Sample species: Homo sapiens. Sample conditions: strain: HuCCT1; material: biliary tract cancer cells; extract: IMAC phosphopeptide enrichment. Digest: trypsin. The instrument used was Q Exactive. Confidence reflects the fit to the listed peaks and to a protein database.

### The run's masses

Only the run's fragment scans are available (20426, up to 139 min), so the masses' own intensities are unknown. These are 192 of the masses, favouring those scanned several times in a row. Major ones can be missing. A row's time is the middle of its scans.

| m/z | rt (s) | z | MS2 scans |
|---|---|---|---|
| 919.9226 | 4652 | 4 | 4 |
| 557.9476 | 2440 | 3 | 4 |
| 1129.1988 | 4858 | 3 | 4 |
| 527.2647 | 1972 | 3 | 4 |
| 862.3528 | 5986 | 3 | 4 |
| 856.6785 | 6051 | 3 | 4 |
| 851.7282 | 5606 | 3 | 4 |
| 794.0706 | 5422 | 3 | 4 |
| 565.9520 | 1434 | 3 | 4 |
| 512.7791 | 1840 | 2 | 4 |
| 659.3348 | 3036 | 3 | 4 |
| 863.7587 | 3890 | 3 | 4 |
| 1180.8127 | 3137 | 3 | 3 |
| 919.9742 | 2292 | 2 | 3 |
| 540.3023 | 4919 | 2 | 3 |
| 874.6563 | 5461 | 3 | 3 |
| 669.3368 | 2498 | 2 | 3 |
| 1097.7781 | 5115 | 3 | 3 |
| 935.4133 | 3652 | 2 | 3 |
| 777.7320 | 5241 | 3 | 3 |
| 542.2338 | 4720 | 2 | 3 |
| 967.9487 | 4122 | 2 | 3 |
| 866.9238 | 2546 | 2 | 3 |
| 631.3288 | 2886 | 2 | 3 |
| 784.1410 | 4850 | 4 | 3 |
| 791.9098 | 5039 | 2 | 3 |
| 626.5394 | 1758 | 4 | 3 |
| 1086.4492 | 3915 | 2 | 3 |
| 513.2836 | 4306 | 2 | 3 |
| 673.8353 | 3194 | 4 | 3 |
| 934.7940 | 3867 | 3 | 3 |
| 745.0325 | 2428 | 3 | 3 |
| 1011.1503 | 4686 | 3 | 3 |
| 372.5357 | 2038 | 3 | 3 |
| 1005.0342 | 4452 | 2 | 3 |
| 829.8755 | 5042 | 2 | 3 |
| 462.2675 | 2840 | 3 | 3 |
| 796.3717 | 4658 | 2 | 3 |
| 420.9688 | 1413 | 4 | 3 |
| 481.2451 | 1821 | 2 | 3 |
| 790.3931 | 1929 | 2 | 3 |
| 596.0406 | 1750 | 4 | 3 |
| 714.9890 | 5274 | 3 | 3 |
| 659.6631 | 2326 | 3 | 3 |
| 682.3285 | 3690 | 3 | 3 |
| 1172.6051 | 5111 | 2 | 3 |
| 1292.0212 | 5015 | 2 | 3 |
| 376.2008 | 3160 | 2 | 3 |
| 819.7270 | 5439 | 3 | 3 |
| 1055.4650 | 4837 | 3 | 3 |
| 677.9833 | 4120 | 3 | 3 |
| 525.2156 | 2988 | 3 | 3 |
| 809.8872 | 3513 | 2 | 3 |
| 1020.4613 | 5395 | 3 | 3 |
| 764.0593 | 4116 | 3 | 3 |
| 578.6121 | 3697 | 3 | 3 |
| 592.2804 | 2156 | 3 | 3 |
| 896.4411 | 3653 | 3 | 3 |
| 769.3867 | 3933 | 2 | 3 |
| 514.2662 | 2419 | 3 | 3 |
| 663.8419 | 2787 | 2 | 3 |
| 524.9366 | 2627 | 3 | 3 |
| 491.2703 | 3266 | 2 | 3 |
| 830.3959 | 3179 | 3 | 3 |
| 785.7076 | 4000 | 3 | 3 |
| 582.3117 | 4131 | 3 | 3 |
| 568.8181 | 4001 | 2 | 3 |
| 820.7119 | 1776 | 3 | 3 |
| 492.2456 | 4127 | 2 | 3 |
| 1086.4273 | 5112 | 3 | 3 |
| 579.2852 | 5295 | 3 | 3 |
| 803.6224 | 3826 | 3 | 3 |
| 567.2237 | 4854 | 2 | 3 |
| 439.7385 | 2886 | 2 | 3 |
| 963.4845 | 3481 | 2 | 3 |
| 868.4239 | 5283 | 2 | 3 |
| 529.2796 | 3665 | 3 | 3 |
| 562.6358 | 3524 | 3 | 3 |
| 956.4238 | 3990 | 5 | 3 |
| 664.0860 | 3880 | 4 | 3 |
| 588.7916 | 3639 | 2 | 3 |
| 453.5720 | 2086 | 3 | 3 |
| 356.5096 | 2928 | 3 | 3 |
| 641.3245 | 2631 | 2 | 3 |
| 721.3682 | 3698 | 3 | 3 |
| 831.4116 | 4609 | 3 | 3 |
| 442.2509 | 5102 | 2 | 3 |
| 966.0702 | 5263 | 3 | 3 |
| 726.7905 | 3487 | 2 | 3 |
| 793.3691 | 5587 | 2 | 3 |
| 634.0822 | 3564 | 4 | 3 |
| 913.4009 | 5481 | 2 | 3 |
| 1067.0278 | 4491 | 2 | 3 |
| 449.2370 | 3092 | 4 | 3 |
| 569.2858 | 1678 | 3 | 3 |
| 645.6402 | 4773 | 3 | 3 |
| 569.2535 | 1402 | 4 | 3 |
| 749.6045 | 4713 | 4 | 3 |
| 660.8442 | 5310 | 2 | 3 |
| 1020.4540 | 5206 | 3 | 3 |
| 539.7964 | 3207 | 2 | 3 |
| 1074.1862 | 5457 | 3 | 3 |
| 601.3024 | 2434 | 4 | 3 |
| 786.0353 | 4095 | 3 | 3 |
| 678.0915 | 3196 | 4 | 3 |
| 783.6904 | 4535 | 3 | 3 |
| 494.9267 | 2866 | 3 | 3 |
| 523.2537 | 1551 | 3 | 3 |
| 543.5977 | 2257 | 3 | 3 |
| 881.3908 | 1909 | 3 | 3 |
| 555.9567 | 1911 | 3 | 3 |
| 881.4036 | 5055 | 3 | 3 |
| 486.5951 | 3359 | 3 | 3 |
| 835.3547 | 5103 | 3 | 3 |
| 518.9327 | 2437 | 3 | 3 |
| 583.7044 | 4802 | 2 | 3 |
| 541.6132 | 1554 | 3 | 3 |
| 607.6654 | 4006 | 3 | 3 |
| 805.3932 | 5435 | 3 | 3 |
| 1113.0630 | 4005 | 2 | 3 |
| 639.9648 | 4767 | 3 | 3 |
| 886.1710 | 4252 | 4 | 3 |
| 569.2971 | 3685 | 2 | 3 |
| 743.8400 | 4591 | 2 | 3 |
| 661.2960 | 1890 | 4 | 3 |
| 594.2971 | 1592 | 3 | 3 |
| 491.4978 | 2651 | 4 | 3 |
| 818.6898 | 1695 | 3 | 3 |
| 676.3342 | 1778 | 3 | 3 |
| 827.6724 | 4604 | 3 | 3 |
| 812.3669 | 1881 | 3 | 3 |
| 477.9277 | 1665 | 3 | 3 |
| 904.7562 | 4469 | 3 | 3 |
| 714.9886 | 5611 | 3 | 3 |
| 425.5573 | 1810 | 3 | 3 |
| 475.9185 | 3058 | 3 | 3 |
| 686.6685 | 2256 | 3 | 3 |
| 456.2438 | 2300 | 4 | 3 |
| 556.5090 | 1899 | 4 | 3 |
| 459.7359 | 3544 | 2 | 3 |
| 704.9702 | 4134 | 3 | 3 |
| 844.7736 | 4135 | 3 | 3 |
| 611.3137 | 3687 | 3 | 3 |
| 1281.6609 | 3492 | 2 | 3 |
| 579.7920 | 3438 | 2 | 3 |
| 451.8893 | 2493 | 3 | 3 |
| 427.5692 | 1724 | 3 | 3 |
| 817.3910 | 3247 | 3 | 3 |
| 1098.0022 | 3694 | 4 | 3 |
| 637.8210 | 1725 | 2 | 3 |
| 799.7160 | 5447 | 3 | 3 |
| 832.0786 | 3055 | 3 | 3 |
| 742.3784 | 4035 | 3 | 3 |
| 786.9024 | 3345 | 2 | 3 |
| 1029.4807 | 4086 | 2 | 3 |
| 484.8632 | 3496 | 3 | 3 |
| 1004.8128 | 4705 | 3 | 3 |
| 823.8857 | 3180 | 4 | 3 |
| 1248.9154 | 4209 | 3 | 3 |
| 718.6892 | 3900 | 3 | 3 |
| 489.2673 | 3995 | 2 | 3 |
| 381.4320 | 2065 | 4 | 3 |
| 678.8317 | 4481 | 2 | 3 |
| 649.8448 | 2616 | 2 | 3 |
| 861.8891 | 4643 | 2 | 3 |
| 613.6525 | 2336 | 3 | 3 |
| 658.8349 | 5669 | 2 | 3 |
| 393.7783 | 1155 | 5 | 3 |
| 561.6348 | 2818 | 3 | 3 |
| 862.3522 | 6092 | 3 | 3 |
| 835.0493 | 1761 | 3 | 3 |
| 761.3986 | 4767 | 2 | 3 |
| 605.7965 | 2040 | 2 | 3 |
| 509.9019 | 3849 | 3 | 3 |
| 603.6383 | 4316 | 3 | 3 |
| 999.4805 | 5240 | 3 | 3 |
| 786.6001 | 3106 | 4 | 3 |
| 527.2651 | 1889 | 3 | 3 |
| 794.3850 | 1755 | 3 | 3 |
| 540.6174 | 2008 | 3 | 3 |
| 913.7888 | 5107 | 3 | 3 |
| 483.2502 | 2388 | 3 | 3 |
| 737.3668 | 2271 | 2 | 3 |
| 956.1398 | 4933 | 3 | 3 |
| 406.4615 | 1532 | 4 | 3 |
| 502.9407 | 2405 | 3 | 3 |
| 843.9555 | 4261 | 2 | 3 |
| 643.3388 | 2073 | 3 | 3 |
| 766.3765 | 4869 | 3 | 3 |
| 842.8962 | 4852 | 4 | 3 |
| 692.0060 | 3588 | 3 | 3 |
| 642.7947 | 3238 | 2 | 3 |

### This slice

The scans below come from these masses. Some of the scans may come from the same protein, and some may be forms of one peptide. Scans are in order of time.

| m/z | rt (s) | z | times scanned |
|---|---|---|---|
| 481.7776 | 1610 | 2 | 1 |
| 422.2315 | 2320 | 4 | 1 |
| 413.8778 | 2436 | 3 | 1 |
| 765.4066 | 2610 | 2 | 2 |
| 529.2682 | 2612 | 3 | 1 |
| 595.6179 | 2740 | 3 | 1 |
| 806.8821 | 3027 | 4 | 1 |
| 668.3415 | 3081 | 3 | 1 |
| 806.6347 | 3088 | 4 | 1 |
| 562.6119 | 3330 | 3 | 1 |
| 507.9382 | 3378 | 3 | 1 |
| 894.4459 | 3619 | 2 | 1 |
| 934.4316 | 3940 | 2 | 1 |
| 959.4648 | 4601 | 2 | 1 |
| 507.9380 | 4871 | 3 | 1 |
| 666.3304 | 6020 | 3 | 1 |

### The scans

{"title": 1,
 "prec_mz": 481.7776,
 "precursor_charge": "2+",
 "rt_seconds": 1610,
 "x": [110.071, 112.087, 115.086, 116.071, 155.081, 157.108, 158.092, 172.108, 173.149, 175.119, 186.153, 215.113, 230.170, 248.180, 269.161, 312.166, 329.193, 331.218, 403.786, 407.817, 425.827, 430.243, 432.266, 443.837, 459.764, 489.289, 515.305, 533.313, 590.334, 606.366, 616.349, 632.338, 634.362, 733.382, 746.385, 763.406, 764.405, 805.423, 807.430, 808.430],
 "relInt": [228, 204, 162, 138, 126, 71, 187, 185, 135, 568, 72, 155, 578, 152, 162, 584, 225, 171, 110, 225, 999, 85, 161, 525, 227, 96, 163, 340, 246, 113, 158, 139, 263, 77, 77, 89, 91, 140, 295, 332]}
First choice: [+229.1629]-TTTTPGR [confident, 98%]
From: High mobility group protein HMG-I/HMG-Y (HMGA1, P17096)
Identified fragments: 175.119 (y1); 329.193 (y3); 430.243 (y4); 632.338 (y6); 331.218 (b1); 432.266 (b2); 533.313 (b3); 634.362 (b4); 157.108 (y1-H2O); 158.092 (y1-NH3); 215.113 (y2-NH3); 312.166 (y3-NH3); 515.305 (b3-H2O); 616.349 (b4-H2O); 606.366 (a4); 112.087 (R-NH3 immonium); 230.170 (cleaved tag)

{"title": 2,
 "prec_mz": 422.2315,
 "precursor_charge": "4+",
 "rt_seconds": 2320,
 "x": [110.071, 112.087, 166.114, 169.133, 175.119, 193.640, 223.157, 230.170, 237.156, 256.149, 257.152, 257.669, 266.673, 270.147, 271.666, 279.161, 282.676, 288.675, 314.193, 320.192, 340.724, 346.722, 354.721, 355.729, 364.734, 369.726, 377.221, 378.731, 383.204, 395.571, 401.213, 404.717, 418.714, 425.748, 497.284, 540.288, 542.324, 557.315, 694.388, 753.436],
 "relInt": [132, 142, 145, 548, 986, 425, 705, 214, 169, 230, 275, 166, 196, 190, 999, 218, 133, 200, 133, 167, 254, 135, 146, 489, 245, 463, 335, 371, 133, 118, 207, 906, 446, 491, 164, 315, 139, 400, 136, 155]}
First choice: [+229.1629]-RSS[+79.9663]PVPPVPERR [fairly confident, 95%]; else [+229.1629]-RS[+79.9663]SPVPPVPERR [doubtful, 5%]
From: Protein FAM83H (FAM83H, Q6ZRV2)
Identified fragments (first sequence): 175.119 (y1); 166.114 (y2^2+); 557.315 (y4); 279.161 (y4^2+); 753.436 (y6); 377.221 (y6^2+); 425.748 (y7^2+); 193.640 (b1^2+); 237.156 (b2^2+); 418.714 (b5^2+); 314.193 (y2-NH3); 540.288 (y4-NH3); 542.324 (b3-H3PO4); 271.666 (b3-H3PO4^2+); 320.192 (b4-H3PO4^2+); 369.726 (b5-H3PO4^2+); 383.204 (int. PER); 112.087 (R-NH3 immonium); 230.170 (cleaved tag)

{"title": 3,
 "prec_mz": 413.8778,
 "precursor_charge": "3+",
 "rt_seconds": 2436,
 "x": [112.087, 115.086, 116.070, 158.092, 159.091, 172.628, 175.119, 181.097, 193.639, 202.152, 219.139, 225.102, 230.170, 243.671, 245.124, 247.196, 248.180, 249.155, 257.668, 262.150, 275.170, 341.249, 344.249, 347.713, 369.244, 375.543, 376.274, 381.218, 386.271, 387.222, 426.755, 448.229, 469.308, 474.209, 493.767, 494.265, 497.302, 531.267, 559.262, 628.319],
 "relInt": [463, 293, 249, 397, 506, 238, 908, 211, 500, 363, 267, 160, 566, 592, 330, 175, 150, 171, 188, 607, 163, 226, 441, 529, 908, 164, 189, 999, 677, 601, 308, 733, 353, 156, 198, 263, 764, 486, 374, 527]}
First choice: [+229.1629]-RQPT[+79.9663]WSR [confident, 99%]
From: Tyrosine-protein phosphatase non-receptor type 14 (PTPN14, Q15678)
Identified fragments: 175.119 (y1); 262.150 (y2); 448.229 (y3); 386.271 (b1); 193.639 (b1^2+); 257.668 (b2^2+); 158.092 (y1-NH3); 245.124 (y2-NH3); 531.267 (y4-H3PO4); 628.319 (y5-H3PO4); 497.302 (b2-NH3); 249.155 (b2-NH3^2+); 347.713 (b4-H3PO4^2+); 381.218 (prec-H3PO4^3+); 112.087 (R-NH3 immonium); 159.091 (W immonium); 230.170 (cleaved tag)

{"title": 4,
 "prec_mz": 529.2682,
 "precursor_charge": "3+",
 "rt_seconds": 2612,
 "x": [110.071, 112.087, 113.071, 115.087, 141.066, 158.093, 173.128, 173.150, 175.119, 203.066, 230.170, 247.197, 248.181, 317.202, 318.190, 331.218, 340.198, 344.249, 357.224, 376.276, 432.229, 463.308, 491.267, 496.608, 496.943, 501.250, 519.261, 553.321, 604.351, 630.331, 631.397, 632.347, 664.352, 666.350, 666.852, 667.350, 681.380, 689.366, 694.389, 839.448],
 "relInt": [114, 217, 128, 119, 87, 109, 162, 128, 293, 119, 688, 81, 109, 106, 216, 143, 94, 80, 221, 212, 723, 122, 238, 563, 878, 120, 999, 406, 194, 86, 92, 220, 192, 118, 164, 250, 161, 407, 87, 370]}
First choice: [+229.1629]-SDSLGTQGRLS[+79.9663]R [confident, 98%]
From: Protein FAM83H (FAM83H, Q6ZRV2)
Identified fragments: 175.119 (y1); 317.202 (b1); 432.229 (b2); 519.261 (b3); 632.347 (b4); 689.366 (b5); 158.093 (y1-NH3); 357.224 (y3-H3PO4); 501.250 (b3-H2O); 491.267 (a3); 604.351 (a4); 496.608 (prec-H3PO4^3+); 203.066 (int. DS); 112.087 (R-NH3 immonium); 230.170 (cleaved tag); 496.943 (prec-H3PO4^3+ iso1)

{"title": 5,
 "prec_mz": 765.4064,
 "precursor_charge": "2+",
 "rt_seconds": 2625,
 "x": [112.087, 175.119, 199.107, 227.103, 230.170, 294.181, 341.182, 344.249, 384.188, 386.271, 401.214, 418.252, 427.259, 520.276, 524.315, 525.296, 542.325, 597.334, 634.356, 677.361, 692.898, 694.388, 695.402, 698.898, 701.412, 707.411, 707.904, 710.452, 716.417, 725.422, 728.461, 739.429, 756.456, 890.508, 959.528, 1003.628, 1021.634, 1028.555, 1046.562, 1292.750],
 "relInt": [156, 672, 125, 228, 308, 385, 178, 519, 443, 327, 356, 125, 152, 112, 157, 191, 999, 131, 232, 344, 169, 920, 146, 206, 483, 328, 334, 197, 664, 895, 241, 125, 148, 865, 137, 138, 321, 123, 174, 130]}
Relative to scan 2, this peptide measures about 156.10 Da lighter. Shared peaks include scan 2's y1. Moved by the same mass: scan 2's y4 to 401.214 (y3 here), y6 to 597.334 (y5 here).
First choice: [+229.1629]-RSS[+79.9663]PVPPVPER [fairly confident, 95%]
From: Protein FAM83H (FAM83H, Q6ZRV2)
Identified fragments: 175.119 (y1); 401.214 (y3); 597.334 (y5); 694.388 (y6); 890.508 (y8); 386.271 (b1); 384.188 (y3-NH3); 677.361 (y6-NH3); 959.528 (y9-H3PO4); 1046.562 (y10-H3PO4); 542.325 (b3-H3PO4); 418.252 (b6-H3PO4^2+); 716.417 (prec-H3PO4^2+); 199.107 (int. PE-CO); 227.103 (int. PE); 294.181 (int. PVP); 520.276 (int. PPVPE); 112.087 (R-NH3 immonium); 230.170 (cleaved tag)

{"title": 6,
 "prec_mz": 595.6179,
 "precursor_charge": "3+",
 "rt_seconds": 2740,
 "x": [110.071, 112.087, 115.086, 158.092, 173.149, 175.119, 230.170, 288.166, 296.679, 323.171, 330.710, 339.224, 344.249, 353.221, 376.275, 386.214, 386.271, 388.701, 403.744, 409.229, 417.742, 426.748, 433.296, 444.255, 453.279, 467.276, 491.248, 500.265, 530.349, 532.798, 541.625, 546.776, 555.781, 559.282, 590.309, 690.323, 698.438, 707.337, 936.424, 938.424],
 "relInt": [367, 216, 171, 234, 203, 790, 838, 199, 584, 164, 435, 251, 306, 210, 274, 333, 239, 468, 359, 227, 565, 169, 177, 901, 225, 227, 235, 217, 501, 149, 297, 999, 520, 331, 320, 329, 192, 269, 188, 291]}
First choice: [+229.1629]-RHS[+79.9663]LEVM[+15.9949]NSMVR with an M+1 precursor [tentative, 45%]; else [+229.1629]-RHS[+79.9663]LEVMNSM[+15.9949]VR with an M+1 precursor [doubtful, 30%]; else [+229.1629]-RHS[+79.9663]LEVM[+15.9949]N[+0.9840]SMVR [doubtful, 10%]
From: Tyrosine-protein phosphatase non-receptor type 14 (PTPN14, Q15678)
Identified fragments (first sequence): 175.119 (y1); 386.271 (b1); 690.323 (b3); 158.092 (y1-NH3); 296.679 (b3-H3PO4^2+); 353.221 (b4-H3PO4^2+); 417.742 (b5-H3PO4^2+); 467.276 (b6-H3PO4^2+); 110.071 (H immonium); 112.087 (R-NH3 immonium); 230.170 (cleaved tag)

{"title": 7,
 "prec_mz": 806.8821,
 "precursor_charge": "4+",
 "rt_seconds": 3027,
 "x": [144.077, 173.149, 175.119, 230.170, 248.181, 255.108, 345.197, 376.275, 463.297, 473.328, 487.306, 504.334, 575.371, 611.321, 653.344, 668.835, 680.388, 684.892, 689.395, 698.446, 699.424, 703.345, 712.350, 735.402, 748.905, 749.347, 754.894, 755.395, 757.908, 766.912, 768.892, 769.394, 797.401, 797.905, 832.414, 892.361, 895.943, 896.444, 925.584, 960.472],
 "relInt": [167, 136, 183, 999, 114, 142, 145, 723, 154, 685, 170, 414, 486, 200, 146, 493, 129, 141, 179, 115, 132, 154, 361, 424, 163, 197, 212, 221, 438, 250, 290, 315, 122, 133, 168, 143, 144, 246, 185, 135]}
First choice: [+229.1629]-DTTSDK[+229.1629]DDSLGS[+79.9663]QQTNEQC[+57.0215]AQK[+229.1629] with an M+1 precursor [leaning, 70%]; else [+229.1629]-DTTSDK[+229.1629]DDSLGSQQT[+79.9663]NEQC[+57.0215]AQK[+229.1629] with an M+1 precursor [doubtful, 20%]
From: Nuclear autoantigen Sp-100 (SP100, P23497)
Identified fragments (first sequence): 376.275 (y1); 504.334 (y2); 575.371 (y3); 735.402 (y4); 345.197 (b1); 749.347 (b5); 611.321 (b7^2+); 668.835 (b8^2+); 712.350 (b9^2+); 768.892 (b10^2+); 797.401 (b11^2+); 487.306 (y2-NH3); 703.345 (b9-H2O^2+); 895.943 (b13-H3PO4^2+); 230.170 (cleaved tag); 769.394 (b10^2+ iso1); 797.905 (b11^2+ iso1); 896.444 (b13-H3PO4^2+ iso1)

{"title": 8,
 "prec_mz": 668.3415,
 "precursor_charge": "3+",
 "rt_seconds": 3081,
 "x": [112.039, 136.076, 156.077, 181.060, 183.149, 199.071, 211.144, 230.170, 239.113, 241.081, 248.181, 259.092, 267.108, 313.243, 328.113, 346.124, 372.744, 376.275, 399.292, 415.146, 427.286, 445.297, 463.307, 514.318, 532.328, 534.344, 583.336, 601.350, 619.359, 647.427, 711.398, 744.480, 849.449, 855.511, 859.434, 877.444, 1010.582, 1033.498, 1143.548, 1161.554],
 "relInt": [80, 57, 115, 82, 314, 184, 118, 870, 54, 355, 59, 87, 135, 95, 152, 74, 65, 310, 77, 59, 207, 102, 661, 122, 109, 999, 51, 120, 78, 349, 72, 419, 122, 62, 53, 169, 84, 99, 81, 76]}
First choice: [+42.0106]-SESSSK[+229.1629]SS[+79.9663]QPLASK[+229.1629] [tentative, 45%]; else [+42.0106]-SESSSK[+229.1629]S[+79.9663]SQPLASK[+229.1629] [tentative, 45%]
From: High mobility group protein HMG-I/HMG-Y (HMGA1, P17096)
Identified fragments (first sequence): 376.275 (y1); 463.307 (y2); 534.344 (y3); 647.427 (y4); 744.480 (y5); 372.744 (y5^2+); 259.092 (b2); 346.124 (b3); 877.444 (b6); 445.297 (y2-H2O); 855.511 (y6-NH3); 241.081 (b2-H2O); 328.113 (b3-H2O); 415.146 (b4-H2O); 859.434 (b6-H2O); 1033.498 (b8-H3PO4); 1161.554 (b9-H3PO4); 849.449 (a6); 183.149 (int. PL-CO); 211.144 (int. PL); 514.318 (int. SSK[+229.1629]-H2O); 532.328 (int. SSK[+229.1629]); 619.359 (int. SSSK[+229.1629]); 230.170 (cleaved tag)

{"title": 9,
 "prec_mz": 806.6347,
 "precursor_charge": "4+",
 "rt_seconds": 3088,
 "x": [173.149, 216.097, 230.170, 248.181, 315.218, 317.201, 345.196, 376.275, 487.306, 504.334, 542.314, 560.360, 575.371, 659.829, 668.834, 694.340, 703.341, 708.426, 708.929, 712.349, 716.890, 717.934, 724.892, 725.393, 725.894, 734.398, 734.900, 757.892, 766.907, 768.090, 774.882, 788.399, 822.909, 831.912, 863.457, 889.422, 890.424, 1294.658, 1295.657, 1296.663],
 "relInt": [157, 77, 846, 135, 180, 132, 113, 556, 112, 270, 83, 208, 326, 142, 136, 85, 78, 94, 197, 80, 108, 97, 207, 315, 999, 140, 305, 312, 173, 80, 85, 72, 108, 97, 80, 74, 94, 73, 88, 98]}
First choice: [+229.1629]-DT[+79.9663]TSDK[+229.1629]DDSLGSQQTNEQC[+57.0215]AQK[+229.1629] [doubtful, 25%]; else [+229.1629]-DTT[+79.9663]SDK[+229.1629]DDSLGSQQTNEQC[+57.0215]AQK[+229.1629] [doubtful, 25%]; else [+229.1629]-DTTS[+79.9663]DK[+229.1629]DDSLGSQQTNEQC[+57.0215]AQK[+229.1629] [doubtful, 25%]; else [+229.1629]-DTTSDK[+229.1629]DDS[+79.9663]LGSQQTNEQC[+57.0215]AQK[+229.1629] [doubtful, 15%]
From: Nuclear autoantigen Sp-100 (SP100, P23497)
Identified fragments (first sequence): 376.275 (y1); 504.334 (y2); 575.371 (y3); 863.457 (y5); 345.196 (b1); 487.306 (y2-NH3); 659.829 (b8-H3PO4^2+); 703.341 (b9-H3PO4^2+); 788.399 (b11-H3PO4^2+); 831.912 (b12-H3PO4^2+); 317.201 (a1); 230.170 (cleaved tag)

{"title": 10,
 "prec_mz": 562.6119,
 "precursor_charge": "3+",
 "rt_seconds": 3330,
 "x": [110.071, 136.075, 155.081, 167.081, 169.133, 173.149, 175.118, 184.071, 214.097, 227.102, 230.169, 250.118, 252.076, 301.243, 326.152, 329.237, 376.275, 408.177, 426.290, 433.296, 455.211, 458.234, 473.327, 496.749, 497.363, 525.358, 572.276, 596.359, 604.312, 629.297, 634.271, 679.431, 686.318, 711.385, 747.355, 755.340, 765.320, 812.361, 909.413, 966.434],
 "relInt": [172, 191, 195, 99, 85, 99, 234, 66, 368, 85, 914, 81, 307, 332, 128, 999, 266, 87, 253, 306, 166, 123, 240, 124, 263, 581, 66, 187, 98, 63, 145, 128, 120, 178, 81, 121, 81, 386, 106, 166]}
First choice: [+229.1629]-VPVPGPGS[+79.9663]GGNGPER [confident, 99%]
From: Protein FAM83H (FAM83H, Q6ZRV2)
Identified fragments: 175.118 (y1); 458.234 (y4); 572.276 (y5); 629.297 (y6); 686.318 (y7); 329.237 (b1); 426.290 (b2); 525.358 (b3); 679.431 (b5); 755.340 (y8-H3PO4); 812.361 (y9-H3PO4); 909.413 (y10-H3PO4); 455.211 (y10-H3PO4^2+); 966.434 (y11-H3PO4); 301.243 (a1); 497.363 (a3); 155.081 (int. PG); 227.102 (int. PE); 230.169 (cleaved tag)

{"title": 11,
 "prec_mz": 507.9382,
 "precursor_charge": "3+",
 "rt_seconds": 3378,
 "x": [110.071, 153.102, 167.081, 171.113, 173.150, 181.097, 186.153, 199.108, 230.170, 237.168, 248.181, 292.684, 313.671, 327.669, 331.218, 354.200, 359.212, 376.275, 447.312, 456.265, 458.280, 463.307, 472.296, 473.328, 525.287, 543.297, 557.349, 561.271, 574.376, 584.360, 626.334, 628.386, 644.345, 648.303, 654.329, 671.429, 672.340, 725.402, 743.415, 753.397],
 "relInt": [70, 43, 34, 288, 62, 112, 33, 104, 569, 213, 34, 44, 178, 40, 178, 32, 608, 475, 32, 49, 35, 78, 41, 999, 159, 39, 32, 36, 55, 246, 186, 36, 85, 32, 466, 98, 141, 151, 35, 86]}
First choice: [+229.1629]-EPS[+79.9663]EVPTPK[+229.1629] [confident, 99%]
From: High mobility group protein HMG-I/HMG-Y (HMGA1, P17096)
Identified fragments: 376.275 (y1); 473.328 (y2); 237.168 (y2^2+); 574.376 (y3); 671.429 (y4); 359.212 (b1); 456.265 (b2); 557.349 (y3-NH3); 525.287 (b3-H3PO4); 654.329 (b4-H3PO4); 753.397 (b5-H3PO4); 331.218 (a1); 171.113 (int. PT-CO); 181.097 (int. PT-H2O); 199.108 (int. PT); 230.170 (cleaved tag)

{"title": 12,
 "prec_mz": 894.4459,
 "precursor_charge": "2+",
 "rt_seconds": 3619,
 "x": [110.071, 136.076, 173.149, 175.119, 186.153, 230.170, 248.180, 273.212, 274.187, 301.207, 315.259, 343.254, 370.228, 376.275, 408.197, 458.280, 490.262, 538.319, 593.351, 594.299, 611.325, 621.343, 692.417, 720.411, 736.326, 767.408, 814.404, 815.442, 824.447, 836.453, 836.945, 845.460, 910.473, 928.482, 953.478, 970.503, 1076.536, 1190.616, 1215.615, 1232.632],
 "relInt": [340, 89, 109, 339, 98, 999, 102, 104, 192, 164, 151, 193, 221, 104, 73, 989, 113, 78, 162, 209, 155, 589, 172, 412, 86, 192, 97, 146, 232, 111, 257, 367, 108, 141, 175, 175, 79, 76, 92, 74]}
First choice: [+229.1629]-LDYVPS[+79.9663]SASREVR [tentative, 40%]; else [+229.1629]-LDYVPSSAS[+79.9663]REVR [doubtful, 35%]; else [+229.1629]-LDYVPSS[+79.9663]ASREVR [doubtful, 25%]
From: Protein FAM83H (FAM83H, Q6ZRV2)
Identified fragments (first sequence): 175.119 (y1); 274.187 (y2); 343.254 (b1); 458.280 (b2); 621.343 (b3); 720.411 (b4); 970.503 (y9-H3PO4); 1232.632 (y11-H3PO4); 315.259 (a1); 593.351 (a3); 692.417 (a4); 845.460 (prec-H3PO4^2+); 136.076 (Y immonium); 230.170 (cleaved tag)

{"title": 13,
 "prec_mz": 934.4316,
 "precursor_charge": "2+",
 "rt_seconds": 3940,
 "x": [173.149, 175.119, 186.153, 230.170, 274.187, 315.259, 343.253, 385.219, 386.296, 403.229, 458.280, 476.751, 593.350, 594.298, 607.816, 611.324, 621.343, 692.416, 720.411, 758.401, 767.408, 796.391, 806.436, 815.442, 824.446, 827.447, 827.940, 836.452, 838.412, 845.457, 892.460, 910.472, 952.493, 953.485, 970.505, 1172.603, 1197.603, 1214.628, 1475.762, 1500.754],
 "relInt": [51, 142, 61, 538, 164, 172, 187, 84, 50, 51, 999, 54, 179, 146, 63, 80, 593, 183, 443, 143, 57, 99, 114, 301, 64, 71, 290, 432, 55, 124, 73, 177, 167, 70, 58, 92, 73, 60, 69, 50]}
First choice: [+229.1629]-LDYVPS[+79.9663]SAS[+79.9663]REVR [tentative, 40%]; else [+229.1629]-LDYVPS[+79.9663]S[+79.9663]ASREVR [doubtful, 35%]; else [+229.1629]-LDYVPSS[+79.9663]AS[+79.9663]REVR [doubtful, 20%]
From: Protein FAM83H (FAM83H, Q6ZRV2)
Identified fragments (first sequence): 175.119 (y1); 274.187 (y2); 403.229 (y3); 343.253 (b1); 458.280 (b2); 621.343 (b3); 720.411 (b4); 385.219 (y3-H2O); 315.259 (a1); 593.350 (a3); 692.416 (a4); 230.170 (cleaved tag)

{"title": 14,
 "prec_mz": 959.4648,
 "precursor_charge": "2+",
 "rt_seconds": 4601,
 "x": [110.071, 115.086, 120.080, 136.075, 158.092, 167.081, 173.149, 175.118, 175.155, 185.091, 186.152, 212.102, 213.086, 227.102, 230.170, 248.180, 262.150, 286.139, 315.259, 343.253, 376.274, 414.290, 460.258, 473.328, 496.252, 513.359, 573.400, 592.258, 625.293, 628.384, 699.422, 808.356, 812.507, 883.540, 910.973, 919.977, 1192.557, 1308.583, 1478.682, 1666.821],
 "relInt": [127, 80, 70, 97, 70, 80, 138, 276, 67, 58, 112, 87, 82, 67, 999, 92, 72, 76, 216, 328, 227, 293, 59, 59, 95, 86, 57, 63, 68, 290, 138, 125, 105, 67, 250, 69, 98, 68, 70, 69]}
First choice: [+229.1629]-LAVDALAEGGS[+79.9663]EAYSR [confident, 99%]
From: Protein FAM83H (FAM83H, Q6ZRV2)
Identified fragments: 175.118 (y1); 262.150 (y2); 496.252 (y4); 625.293 (y5); 343.253 (b1); 414.290 (b2); 513.359 (b3); 628.384 (b4); 699.422 (b5); 812.507 (b6); 883.540 (b7); 158.092 (y1-NH3); 808.356 (y8-H3PO4); 1192.557 (y12-H3PO4); 315.259 (a1); 286.139 (int. AVD); 136.075 (Y immonium); 230.170 (cleaved tag)

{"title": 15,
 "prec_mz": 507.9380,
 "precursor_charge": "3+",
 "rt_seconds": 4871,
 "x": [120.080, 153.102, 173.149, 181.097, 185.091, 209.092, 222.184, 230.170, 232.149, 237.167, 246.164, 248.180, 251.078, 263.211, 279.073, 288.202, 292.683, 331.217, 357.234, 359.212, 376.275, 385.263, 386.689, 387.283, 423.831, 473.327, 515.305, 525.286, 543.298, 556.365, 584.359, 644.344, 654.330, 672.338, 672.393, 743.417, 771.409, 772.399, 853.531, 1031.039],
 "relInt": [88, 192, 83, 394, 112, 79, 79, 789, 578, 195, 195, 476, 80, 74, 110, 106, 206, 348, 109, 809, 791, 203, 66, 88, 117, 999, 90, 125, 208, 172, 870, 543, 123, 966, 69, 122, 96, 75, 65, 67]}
Same precursor as scan 11, but 25 min later. A modification may sit on another residue here, which would move the fragments between the two sites. The peaks in common include that scan's b1, y1, y2 and y2^2+.
First choice: [+229.1629]-EPSEVPT[+79.9663]PK[+229.1629] [confident, 99%]
From: High mobility group protein HMG-I/HMG-Y (HMGA1, P17096)
Identified fragments: 376.275 (y1); 473.327 (y2); 237.167 (y2^2+); 359.212 (b1); 543.298 (b3); 672.338 (b4); 771.409 (b5); 556.365 (y3-H3PO4); 525.286 (b3-H2O); 331.217 (a1); 515.305 (a3); 644.344 (a4); 743.417 (a5); 185.091 (int. PS); 251.078 (int. PT[+79.9663]-CO); 279.073 (int. PT[+79.9663]); 230.170 (cleaved tag)

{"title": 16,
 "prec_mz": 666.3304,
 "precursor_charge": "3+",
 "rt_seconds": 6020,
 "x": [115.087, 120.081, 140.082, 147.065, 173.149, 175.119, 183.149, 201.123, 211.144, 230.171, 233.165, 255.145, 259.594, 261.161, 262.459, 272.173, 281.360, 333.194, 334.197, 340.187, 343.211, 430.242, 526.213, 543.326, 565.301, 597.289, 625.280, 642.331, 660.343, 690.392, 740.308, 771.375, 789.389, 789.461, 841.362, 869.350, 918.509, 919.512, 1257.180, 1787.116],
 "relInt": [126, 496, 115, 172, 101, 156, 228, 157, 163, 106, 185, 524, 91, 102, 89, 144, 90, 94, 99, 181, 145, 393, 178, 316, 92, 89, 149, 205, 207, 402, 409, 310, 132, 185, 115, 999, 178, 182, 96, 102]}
First choice: [+229.1629]-T[+79.9663]DVDEPLEVFISAPR [confident, 99%]
From: Nuclear autoantigen Sp-100 (SP100, P23497)
Identified fragments: 175.119 (y1); 272.173 (y2); 343.211 (y3); 430.242 (y4); 543.326 (y5); 690.392 (y6); 789.461 (y7); 918.509 (y8); 526.213 (b2); 625.280 (b3); 740.308 (b4); 869.350 (b5); 255.145 (y2-NH3); 642.331 (b4-H3PO4); 771.375 (b5-H3PO4); 597.289 (a3); 183.149 (int. PL-CO); 201.123 (int. IS); 211.144 (int. PL); 233.165 (int. FI-CO); 261.161 (int. FI); 340.187 (int. EPL); 120.081 (F immonium); 230.171 (cleaved tag); 919.512 (y8 iso1)

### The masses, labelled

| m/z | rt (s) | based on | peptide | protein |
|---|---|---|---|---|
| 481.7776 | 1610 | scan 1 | [+229.1629]-TTTTPGR | HMGA1 |
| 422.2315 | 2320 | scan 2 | [+229.1629]-RSS[+79.9663]PVPPVPERR (site uncertain) | FAM83H |
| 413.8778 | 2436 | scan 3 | [+229.1629]-RQPT[+79.9663]WSR | PTPN14 |
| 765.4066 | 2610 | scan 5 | [+229.1629]-RSS[+79.9663]PVPPVPER | FAM83H |
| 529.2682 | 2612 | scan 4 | [+229.1629]-SDSLGTQGRLS[+79.9663]R | FAM83H |
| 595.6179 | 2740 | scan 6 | [+229.1629]-RHS[+79.9663]LEVM[+15.9949]NSMVR with an M+1 precursor (modification uncertain) | PTPN14 |
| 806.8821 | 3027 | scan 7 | [+229.1629]-DTTSDK[+229.1629]DDSLGS[+79.9663]QQTNEQC[+57.0215]AQK[+229.1629] with an M+1 precursor (site uncertain) | SP100 |
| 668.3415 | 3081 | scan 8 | [+42.0106]-SESSSK[+229.1629]SS[+79.9663]QPLASK[+229.1629] (site uncertain) | HMGA1 |
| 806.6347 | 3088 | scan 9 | [+229.1629]-DT[+79.9663]TSDK[+229.1629]DDSLGSQQTNEQC[+57.0215]AQK[+229.1629] (site uncertain) | SP100 |
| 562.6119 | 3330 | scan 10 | [+229.1629]-VPVPGPGS[+79.9663]GGNGPER | FAM83H |
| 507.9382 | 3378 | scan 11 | [+229.1629]-EPS[+79.9663]EVPTPK[+229.1629] | HMGA1 |
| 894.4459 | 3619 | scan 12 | [+229.1629]-LDYVPS[+79.9663]SASREVR (site uncertain) | FAM83H |
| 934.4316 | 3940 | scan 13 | [+229.1629]-LDYVPS[+79.9663]SAS[+79.9663]REVR (site uncertain) | FAM83H |
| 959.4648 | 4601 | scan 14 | [+229.1629]-LAVDALAEGGS[+79.9663]EAYSR | FAM83H |
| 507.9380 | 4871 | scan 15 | [+229.1629]-EPSEVPT[+79.9663]PK[+229.1629] | HMGA1 |
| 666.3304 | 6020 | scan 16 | [+229.1629]-T[+79.9663]DVDEPLEVFISAPR | SP100 |

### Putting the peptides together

- Scans 1, 8, 11 and 15: 3 peptides of High mobility group protein HMG-I/HMG-Y (HMGA1, P17096). These scans cover residues 2-15, 47-55 and 75-81 of its 107 residues.
- Scans 2, 4, 5, 10, 12, 13 and 14: 6 peptides of Protein FAM83H (FAM83H, Q6ZRV2). These scans cover residues 30-45, 508-520, 640-654, 923-934 and 1096-1107 of its 1179 residues.
- Scans 3 and 6: 2 peptides of Tyrosine-protein phosphatase non-receptor type 14 (PTPN14, Q15678). These scans cover residues 320-326 and 640-651 of its 1187 residues.
- Scans 7, 9 and 16: 2 peptides of Nuclear autoantigen Sp-100 (SP100, P23497). These scans cover residues 220-241 and 335-349 of its 879 residues.